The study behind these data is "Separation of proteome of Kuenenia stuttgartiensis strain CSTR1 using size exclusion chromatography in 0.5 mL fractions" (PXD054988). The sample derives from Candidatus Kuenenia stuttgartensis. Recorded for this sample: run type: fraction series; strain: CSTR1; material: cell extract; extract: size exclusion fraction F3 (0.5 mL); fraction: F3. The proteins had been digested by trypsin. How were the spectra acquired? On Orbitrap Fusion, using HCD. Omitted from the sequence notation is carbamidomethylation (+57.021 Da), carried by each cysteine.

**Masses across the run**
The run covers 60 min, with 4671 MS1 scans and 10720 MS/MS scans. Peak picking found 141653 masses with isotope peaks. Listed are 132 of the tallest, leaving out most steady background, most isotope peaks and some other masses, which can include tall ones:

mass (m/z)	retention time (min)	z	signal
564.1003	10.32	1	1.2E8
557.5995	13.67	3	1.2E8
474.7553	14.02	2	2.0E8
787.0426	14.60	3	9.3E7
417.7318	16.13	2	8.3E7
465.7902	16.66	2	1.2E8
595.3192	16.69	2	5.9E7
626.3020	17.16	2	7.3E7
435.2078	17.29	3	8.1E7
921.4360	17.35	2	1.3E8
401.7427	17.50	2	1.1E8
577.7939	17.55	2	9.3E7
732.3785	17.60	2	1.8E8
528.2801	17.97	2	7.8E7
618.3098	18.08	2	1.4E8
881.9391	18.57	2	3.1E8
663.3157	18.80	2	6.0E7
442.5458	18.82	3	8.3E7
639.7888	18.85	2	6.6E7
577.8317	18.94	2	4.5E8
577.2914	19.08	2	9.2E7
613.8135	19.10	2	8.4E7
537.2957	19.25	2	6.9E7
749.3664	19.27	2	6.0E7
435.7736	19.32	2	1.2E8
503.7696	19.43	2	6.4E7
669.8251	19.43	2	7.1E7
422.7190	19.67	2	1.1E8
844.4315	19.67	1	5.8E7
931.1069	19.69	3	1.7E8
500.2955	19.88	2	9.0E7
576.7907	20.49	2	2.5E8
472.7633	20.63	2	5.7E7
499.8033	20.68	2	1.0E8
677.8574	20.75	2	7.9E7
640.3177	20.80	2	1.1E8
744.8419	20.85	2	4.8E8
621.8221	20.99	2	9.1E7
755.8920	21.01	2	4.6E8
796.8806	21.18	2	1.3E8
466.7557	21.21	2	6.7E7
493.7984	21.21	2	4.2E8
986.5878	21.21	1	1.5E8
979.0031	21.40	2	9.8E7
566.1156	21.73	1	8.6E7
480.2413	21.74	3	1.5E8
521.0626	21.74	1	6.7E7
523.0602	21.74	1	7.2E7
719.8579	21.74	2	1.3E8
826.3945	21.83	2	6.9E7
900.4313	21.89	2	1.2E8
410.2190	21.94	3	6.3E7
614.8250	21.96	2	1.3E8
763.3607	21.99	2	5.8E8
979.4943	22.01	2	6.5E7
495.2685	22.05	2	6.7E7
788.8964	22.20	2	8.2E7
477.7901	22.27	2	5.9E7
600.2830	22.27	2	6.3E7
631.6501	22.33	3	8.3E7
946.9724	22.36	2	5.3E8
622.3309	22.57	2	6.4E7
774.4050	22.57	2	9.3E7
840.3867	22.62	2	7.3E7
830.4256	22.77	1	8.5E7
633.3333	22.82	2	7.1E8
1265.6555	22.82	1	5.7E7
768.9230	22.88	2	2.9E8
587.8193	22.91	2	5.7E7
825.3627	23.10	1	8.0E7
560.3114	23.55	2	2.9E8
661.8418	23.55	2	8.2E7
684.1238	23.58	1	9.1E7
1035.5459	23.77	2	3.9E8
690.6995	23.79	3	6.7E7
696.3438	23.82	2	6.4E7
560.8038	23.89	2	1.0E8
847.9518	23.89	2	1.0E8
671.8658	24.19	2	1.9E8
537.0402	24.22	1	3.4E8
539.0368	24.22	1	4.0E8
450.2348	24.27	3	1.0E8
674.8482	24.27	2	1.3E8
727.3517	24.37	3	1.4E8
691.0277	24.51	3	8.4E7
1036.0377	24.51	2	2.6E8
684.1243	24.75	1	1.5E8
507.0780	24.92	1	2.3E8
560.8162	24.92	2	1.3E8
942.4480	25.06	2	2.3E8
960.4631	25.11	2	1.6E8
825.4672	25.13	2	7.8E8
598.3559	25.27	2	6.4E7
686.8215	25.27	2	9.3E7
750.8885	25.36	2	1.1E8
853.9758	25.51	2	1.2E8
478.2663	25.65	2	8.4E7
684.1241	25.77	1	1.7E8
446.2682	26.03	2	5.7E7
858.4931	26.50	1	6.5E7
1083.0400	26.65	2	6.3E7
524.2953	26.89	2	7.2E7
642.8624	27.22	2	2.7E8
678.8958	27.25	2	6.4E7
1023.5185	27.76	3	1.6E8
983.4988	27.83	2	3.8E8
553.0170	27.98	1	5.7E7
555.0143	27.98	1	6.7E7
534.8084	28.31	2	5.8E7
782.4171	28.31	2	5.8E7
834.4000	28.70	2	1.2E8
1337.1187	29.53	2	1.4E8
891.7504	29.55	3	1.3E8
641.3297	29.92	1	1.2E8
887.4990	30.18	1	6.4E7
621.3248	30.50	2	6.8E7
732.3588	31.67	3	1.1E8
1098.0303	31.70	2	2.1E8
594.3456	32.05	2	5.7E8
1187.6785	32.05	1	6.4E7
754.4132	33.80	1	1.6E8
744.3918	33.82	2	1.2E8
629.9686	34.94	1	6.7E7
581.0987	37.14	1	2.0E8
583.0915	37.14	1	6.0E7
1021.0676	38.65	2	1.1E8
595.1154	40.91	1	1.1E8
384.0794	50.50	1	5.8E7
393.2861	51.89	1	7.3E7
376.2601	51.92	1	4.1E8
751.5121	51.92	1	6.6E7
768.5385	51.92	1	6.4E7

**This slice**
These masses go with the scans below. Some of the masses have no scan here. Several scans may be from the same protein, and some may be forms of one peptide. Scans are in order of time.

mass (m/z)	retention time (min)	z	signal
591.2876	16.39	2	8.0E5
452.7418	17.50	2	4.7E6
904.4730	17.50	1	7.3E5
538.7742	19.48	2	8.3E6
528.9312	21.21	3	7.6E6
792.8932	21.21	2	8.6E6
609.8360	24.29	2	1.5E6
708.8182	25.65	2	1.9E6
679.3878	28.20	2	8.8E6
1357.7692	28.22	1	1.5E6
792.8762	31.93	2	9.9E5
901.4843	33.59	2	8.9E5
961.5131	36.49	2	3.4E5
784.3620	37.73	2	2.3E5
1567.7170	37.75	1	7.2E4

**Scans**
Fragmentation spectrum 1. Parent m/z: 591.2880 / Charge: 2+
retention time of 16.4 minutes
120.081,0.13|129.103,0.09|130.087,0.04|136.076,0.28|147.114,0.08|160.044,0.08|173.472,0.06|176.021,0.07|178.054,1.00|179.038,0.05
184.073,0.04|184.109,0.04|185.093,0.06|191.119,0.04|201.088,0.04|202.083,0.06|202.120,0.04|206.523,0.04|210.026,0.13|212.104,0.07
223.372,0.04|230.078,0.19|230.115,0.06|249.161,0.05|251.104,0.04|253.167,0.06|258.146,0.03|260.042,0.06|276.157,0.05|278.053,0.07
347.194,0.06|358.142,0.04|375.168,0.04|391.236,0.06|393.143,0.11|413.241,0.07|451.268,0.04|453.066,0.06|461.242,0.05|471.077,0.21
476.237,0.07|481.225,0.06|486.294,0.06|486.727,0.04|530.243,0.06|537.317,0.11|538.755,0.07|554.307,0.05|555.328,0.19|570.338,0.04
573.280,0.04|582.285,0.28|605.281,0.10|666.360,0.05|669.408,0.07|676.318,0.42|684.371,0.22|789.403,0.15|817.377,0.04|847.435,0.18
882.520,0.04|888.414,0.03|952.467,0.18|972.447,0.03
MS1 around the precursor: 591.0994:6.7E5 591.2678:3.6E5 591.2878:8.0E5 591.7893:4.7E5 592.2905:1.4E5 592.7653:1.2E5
Interpretation: QTYIAEEAEK (confident)
What each peak is:
676.318: y6
136.076: imm Y
582.285: precursor-H2O^2
952.467: y8
789.403: y7
605.281: y5
129.103: y1-H2O
147.114: y1
212.104: b2-H2O
476.237: y4
230.115: b2
347.194: y3
276.157: y2
130.087: y1-NH3
817.377: b7-H2O
202.120: a2
375.168: b3-H2O
888.414: b8-H2O
258.146: y2-H2O

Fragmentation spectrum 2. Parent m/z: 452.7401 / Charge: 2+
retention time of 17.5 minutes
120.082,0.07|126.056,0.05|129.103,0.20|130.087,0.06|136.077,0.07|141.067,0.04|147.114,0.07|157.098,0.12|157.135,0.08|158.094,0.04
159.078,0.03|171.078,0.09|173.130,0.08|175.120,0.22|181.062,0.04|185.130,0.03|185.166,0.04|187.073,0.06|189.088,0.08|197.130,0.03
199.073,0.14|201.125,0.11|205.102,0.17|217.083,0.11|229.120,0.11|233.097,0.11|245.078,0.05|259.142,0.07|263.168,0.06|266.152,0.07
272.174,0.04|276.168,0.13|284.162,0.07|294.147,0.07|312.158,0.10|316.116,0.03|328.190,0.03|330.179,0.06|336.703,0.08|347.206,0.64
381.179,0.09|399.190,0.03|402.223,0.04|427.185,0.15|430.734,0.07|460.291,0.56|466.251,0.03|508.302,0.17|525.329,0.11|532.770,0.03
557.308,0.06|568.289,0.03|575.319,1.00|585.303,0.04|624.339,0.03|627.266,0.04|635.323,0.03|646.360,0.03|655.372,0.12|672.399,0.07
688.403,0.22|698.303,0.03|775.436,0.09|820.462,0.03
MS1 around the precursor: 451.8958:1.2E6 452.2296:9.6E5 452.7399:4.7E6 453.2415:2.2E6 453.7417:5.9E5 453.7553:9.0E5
Interpretation: ESIDIATR (confident)
What each peak is:
575.319: y5
347.206: y3
460.291: y4
175.120: y1
688.403: y6
427.185: b4-H2O
199.073: b2-H2O
276.168: y2
201.125: internal-SI
217.083: b2
229.120: internal-ID
312.158: b3-H2O
775.436: y7
189.088: a2
157.135: internal-IA-CO
173.130: internal-SI-CO
259.142: y2-NH3
330.179: y3-NH3
557.308: y5-H2O
158.094: y1-NH3
185.130: internal-IA

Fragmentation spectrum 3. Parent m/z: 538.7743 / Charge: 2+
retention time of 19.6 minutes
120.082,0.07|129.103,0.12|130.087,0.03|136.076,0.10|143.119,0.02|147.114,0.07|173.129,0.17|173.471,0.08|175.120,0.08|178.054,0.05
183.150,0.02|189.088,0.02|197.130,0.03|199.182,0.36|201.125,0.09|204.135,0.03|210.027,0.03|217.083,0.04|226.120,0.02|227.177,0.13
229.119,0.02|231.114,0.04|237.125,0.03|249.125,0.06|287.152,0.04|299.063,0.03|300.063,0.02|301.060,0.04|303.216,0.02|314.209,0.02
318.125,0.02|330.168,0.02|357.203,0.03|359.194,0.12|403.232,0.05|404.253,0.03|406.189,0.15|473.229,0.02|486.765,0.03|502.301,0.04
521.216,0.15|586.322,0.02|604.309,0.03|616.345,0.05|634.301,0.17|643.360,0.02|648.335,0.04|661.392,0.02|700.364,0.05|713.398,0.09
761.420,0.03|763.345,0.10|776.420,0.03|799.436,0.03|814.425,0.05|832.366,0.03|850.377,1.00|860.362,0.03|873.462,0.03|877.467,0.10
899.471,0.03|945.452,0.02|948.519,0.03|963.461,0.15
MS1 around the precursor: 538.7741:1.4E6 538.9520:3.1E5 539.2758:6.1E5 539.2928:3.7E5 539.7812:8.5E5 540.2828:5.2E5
Interpretation: ILSEIDACR (confident)
What each peak is:
850.377: y7
199.182: a2
634.301: y5
173.129: internal-LS-CO
521.216: y4
963.461: y8
406.189: y3
227.177: b2
763.345: y6
201.125: internal-LS
175.120: y1
217.083: internal-SE
832.366: y7-H2O
318.125: y2-NH3
229.119: internal-ID
330.168: internal-LSE
189.088: internal-SE-CO
945.452: y8-H2O
473.229: y8-H2O^2
314.209: b3

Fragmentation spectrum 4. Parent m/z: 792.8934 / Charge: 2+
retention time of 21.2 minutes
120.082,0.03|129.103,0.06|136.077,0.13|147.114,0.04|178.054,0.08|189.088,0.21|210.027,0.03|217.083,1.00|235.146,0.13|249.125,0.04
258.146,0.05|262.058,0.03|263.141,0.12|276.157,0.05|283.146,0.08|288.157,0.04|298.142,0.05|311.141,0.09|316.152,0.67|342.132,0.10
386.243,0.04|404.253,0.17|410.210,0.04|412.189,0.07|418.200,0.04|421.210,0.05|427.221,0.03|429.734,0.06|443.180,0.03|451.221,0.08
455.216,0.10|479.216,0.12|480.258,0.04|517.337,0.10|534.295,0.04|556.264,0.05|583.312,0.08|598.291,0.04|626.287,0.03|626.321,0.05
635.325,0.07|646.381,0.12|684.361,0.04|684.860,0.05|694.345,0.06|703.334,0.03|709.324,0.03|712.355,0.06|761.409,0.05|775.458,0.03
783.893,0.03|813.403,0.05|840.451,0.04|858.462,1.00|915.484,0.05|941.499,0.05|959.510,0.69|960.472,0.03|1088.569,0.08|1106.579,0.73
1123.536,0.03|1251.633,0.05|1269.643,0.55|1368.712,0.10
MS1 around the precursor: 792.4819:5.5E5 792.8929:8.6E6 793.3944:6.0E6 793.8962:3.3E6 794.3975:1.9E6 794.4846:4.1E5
Interpretation: SEVYFTPDEIKEK (confident)
What each peak is:
217.083: b2
858.462: y7
1106.579: y9
959.510: y8
316.152: b3
1269.643: y10
189.088: a2
404.253: y3
235.146: internal-VY-CO
136.077: imm Y
646.381: y5
479.216: b4
263.141: internal-VY
455.216: internal-PDEI
517.337: y4
1368.712: y11
342.132: internal-PDE
311.141: internal-YF
451.221: a4
283.146: internal-YF-CO
1088.569: y9-H2O
583.312: internal-PDEIK
635.325: y10^2
412.189: internal-YFT
712.355: internal-PDEIKE
129.103: y1-H2O
429.734: y7^2
761.409: y6
684.860: y11^2
276.157: y2
1251.633: y10-H2O
626.321: y10-H2O^2
258.146: y2-H2O
941.499: y8-H2O
298.142: b3-H2O
840.451: y7-H2O
249.125: internal-FT
480.258: y8^2
288.157: a3
410.210: internal-VYF
386.243: y3-H2O
147.114: y1
598.291: a5
443.180: internal-TPDE
120.082: imm F
626.287: b5
709.324: b6-H2O
783.893: precursor-H2O^2

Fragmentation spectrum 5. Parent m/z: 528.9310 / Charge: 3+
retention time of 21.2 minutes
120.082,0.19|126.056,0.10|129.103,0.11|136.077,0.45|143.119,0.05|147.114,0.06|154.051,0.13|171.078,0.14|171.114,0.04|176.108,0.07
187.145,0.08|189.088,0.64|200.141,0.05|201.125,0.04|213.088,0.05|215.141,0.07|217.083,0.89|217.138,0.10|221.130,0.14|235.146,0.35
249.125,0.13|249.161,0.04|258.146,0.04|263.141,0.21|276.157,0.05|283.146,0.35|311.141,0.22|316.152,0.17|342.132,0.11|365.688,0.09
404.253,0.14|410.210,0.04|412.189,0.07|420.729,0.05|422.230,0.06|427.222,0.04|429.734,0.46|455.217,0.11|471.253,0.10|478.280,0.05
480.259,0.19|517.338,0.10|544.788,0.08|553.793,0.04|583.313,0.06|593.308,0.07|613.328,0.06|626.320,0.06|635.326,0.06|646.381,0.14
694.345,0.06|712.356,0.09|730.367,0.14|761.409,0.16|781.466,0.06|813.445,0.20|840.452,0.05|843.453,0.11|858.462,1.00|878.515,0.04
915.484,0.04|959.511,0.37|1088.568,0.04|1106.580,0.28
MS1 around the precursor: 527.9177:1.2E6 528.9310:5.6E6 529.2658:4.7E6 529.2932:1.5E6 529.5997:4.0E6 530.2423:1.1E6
The same neutral mass as scan 4, at another charge and at about the same time. Recurring here: that scan's y5, y6, y7, y7^2, y8, y8^2, y9 and y10^2.
Interpretation: SEVYFTPDEIKEK (confident)
What each peak is:
858.462: y7
217.083: b2
189.088: a2
429.734: y7^2
136.077: imm Y
959.511: y8
283.146: internal-YF-CO
235.146: internal-VY-CO
1106.580: y9
311.141: internal-YF
263.141: internal-VY
120.082: imm F
480.259: y8^2
316.152: b3
761.409: y6
404.253: y3
646.381: y5
221.130: internal-FT-CO
249.125: internal-FT
129.103: y1-H2O
455.217: internal-PDEI
342.132: internal-PDE
471.253: y8-H2O^2
517.338: y4
712.356: internal-PDEIKE
544.788: y9-H2O^2
412.189: internal-YFT
147.114: y1
626.320: y10-H2O^2
583.313: internal-PDEIK
635.326: y10^2
420.729: y7-H2O^2
213.088: internal-PD
276.157: y2
840.452: y7-H2O
553.793: y9^2
410.210: internal-VYF
258.146: y2-H2O
1088.568: y9-H2O

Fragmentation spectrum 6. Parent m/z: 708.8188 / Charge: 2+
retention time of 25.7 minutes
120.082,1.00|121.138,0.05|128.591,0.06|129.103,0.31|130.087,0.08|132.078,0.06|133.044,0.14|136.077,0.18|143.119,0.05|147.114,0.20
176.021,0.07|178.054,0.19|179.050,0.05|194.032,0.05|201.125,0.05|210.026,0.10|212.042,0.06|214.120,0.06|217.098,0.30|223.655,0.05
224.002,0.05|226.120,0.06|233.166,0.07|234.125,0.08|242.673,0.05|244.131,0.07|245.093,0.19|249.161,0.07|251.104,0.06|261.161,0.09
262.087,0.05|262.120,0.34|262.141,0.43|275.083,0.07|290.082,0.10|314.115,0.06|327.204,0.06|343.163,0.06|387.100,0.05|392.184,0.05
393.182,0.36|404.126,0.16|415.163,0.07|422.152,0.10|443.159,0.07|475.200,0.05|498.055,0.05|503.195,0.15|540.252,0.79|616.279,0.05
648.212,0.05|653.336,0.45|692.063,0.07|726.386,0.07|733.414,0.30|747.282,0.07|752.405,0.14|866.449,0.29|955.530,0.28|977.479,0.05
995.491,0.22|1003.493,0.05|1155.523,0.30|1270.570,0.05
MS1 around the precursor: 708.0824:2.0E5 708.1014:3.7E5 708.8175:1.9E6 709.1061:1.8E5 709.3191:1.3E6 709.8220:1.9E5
Interpretation: FNCENVIFMDK (confident)
What each peak is:
120.082: imm F
540.252: y4
653.336: y5
262.141: y2
393.182: y3
262.120: b2
129.103: y1-H2O
1155.523: y9
866.449: y7
995.491: y8
147.114: y1
245.093: b2-NH3
404.126: internal-NCE
503.195: internal-CENV
133.044: imm C(cam)
752.405: y6
422.152: b3
290.082: internal-CE
261.161: internal-IF
234.125: a2
130.087: y1-NH3
747.282: b6-NH3
233.166: internal-IF-CO
275.083: internal-NC
244.131: y2-H2O
327.204: internal-NVI
214.120: internal-NV
343.163: internal-ENV
648.212: b5-NH3
977.479: y8-H2O
262.087: internal-CE-CO

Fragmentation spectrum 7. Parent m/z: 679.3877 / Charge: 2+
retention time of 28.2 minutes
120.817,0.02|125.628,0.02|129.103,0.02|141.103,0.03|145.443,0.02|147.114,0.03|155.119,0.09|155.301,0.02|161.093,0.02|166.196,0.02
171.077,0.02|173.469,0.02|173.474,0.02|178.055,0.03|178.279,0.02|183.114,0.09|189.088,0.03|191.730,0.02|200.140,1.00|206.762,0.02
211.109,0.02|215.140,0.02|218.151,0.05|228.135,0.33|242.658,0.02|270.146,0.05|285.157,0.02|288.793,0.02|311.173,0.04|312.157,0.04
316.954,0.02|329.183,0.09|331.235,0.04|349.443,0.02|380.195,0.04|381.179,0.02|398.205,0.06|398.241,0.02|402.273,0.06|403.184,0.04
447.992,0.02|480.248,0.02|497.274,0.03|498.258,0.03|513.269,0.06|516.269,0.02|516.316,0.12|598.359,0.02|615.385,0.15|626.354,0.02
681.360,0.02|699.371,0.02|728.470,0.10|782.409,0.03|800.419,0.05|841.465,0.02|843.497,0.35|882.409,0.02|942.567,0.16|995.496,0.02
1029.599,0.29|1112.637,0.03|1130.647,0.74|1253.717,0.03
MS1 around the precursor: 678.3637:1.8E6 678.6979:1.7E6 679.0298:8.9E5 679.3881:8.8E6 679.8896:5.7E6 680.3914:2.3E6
Interpretation: NITSVDIVNALAK (confident)
What each peak is:
200.140: a2
1130.647: y11
843.497: y8
228.135: b2
1029.599: y10
942.567: y9
615.385: y6
516.316: y5
728.470: y7
329.183: b3
398.205: b4-H2O
402.273: y4
218.151: y2
331.235: y3
403.184: internal-TSVD
312.157: b3-NH3
311.173: b3-H2O
498.258: b5-NH3
189.088: internal-TS
1112.637: y11-H2O
147.114: y1
497.274: b5-H2O
211.109: b2-NH3
598.359: y6-NH3
285.157: internal-VNA
398.241: internal-IVNA
129.103: y1-H2O
215.140: internal-IT
161.093: internal-TS-CO
171.077: internal-TS-H2O

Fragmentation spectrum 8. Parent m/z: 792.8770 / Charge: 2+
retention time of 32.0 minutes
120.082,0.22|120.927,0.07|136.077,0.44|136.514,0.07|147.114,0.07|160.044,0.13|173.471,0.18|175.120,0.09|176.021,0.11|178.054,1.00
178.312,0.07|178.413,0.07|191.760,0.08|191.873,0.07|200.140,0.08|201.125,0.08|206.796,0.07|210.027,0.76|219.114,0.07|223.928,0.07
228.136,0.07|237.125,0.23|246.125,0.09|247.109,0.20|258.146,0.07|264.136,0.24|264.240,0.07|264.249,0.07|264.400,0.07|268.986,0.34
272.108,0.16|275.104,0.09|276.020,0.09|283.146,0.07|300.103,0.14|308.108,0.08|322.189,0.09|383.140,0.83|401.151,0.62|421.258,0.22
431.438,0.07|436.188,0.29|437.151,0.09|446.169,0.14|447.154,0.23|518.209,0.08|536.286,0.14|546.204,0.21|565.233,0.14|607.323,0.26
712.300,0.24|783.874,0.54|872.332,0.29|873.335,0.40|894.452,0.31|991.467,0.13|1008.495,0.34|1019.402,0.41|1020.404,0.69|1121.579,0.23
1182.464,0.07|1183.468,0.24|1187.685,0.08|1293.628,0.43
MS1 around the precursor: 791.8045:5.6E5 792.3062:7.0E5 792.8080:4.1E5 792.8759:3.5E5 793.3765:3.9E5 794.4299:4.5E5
Interpretation: QYGDLNTWADVFR (confident)
What each peak is:
783.874: precursor-H2O^2
136.077: imm Y
1293.628: y11
1008.495: y8
894.452: y7
607.323: y5
264.136: a2
1121.579: y9
447.154: b4-NH3
421.258: y3
120.082: imm F
446.169: b4-H2O
536.286: y4
991.467: y8-NH3
275.104: b2-NH3
322.189: y2
175.120: y1

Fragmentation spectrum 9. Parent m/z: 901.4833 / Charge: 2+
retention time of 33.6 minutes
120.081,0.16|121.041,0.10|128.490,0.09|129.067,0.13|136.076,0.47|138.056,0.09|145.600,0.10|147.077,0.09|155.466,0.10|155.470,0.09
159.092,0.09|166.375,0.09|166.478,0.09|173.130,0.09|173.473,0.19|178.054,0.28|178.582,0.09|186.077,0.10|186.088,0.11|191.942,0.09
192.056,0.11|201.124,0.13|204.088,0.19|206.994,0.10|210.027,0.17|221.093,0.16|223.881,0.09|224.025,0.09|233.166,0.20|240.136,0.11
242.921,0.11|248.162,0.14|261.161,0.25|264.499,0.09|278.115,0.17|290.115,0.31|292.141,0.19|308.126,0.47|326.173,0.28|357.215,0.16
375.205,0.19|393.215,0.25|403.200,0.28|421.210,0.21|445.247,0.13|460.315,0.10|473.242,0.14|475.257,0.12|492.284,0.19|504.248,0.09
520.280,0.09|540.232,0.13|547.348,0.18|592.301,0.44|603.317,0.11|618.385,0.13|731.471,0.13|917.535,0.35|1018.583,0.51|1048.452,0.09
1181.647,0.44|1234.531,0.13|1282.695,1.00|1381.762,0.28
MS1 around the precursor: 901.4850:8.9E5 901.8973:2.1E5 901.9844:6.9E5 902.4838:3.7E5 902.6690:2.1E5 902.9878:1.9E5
Interpretation: YGSLVTYTGELASLVTK (confident)
What each peak is:
1282.695: y12
1018.583: y10
136.076: imm Y
308.126: b3
1181.647: y11
917.535: y9
290.115: b3-H2O
1381.762: y13
403.200: b4-H2O
393.215: a4
421.210: b4
492.284: a5
547.348: y5
357.215: internal-GSLV
221.093: b2
248.162: y2
618.385: y6
201.124: internal-SL
731.471: y7
603.317: b6-H2O
460.315: y4
173.130: internal-SL-CO
520.280: b5

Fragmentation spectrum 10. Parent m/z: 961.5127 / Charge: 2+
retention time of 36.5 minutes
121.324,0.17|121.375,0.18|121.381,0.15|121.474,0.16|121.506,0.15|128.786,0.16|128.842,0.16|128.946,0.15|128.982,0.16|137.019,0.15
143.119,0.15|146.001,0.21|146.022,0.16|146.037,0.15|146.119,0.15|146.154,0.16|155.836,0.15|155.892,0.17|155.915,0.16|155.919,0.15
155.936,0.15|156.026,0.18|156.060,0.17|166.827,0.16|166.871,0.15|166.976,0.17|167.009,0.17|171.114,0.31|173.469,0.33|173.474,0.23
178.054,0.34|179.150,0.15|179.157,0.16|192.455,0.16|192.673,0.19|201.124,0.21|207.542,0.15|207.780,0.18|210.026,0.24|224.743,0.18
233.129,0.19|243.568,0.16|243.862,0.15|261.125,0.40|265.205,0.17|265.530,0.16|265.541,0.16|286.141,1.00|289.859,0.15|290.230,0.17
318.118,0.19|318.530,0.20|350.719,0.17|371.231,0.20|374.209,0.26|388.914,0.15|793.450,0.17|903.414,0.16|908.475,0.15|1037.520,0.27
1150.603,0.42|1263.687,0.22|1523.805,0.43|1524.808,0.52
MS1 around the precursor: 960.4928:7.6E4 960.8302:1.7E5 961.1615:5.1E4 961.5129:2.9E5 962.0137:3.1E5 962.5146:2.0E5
Interpretation: GLDIPYIIEDGDILTFK (confident)
What each peak is:
286.141: b3
1524.808: y13 isotope
1523.805: y13
1150.603: y10
171.114: b2
1037.520: y9
374.209: internal-IPY
1263.687: y11
793.450: y7
908.475: y8
143.119: a2

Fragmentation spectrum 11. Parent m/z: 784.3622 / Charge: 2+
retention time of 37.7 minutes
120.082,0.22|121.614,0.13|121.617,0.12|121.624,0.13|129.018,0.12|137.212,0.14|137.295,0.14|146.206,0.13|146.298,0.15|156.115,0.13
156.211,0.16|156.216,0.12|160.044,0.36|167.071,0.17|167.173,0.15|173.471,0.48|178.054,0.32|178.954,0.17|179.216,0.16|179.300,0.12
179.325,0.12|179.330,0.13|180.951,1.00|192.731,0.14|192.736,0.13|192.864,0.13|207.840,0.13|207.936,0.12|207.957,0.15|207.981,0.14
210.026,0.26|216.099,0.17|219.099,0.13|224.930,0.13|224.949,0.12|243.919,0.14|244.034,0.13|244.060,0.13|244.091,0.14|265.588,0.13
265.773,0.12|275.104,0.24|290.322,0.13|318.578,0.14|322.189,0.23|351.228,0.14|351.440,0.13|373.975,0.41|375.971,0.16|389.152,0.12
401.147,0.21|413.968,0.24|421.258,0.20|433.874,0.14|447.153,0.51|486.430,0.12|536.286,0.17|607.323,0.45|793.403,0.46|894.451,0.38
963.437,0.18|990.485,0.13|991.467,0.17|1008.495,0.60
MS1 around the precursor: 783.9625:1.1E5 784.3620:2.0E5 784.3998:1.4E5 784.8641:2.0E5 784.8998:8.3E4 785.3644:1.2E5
Against scan 8, the neutral mass is about 17.03 Da lighter. The peaks in common include scan 8's y2, y3, y4, y5, y7 and y8.
Interpretation: [Gln->pyro-Glu]-QYGDLNTWADVFR (confident)
What each peak is:
1008.495: y8
447.153: b4
793.403: y6
607.323: y5
894.451: y7
275.104: b2
322.189: y2
120.082: imm F
421.258: y3
991.467: y8-NH3
536.286: y4
990.485: y8-H2O

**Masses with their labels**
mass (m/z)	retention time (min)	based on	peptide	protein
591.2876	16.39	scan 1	QTYIAEEAEK	phospholipase D (Q1Q2C3)
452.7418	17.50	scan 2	ESIDIATR	phospholipase D (Q1Q2C3)
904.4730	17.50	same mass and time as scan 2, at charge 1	ESIDIATR	phospholipase D (Q1Q2C3)
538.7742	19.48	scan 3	ILSEIDACR	phospholipase D (Q1Q2C3)
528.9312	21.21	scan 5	SEVYFTPDEIKEK	phospholipase D (Q1Q2C3)
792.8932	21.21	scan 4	SEVYFTPDEIKEK	phospholipase D (Q1Q2C3)
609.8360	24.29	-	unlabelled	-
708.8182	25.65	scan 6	FNCENVIFMDK	phospholipase D (Q1Q2C3)
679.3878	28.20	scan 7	NITSVDIVNALAK	phospholipase D (Q1Q2C3)
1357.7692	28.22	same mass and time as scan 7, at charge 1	NITSVDIVNALAK	phospholipase D (Q1Q2C3)
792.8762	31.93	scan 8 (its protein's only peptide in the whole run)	QYGDLNTWADVFR	Alternative oxidase (Q1Q0P4) (rests on one peptide)
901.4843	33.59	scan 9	YGSLVTYTGELASLVTK	phospholipase D (Q1Q2C3)
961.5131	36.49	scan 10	GLDIPYIIEDGDILTFK	phospholipase D (Q1Q2C3)
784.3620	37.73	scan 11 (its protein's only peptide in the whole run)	[Gln->pyro-Glu]-QYGDLNTWADVFR	Alternative oxidase (Q1Q0P4) (rests on one peptide)
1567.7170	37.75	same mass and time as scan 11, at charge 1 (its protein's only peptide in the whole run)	[Gln->pyro-Glu]-QYGDLNTWADVFR	Alternative oxidase (Q1Q0P4) (rests on one peptide)

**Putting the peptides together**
- Scans 1, 2, 3, 4, 5, 6, 7, 9 and 10: 8 peptides of phospholipase D (pld_1, Q1Q2C3, Kuenenia stuttgartiensis). These scans cover residues 25-67, 136-146, 172-181, 297-313 and 455-471 of its 471 residues.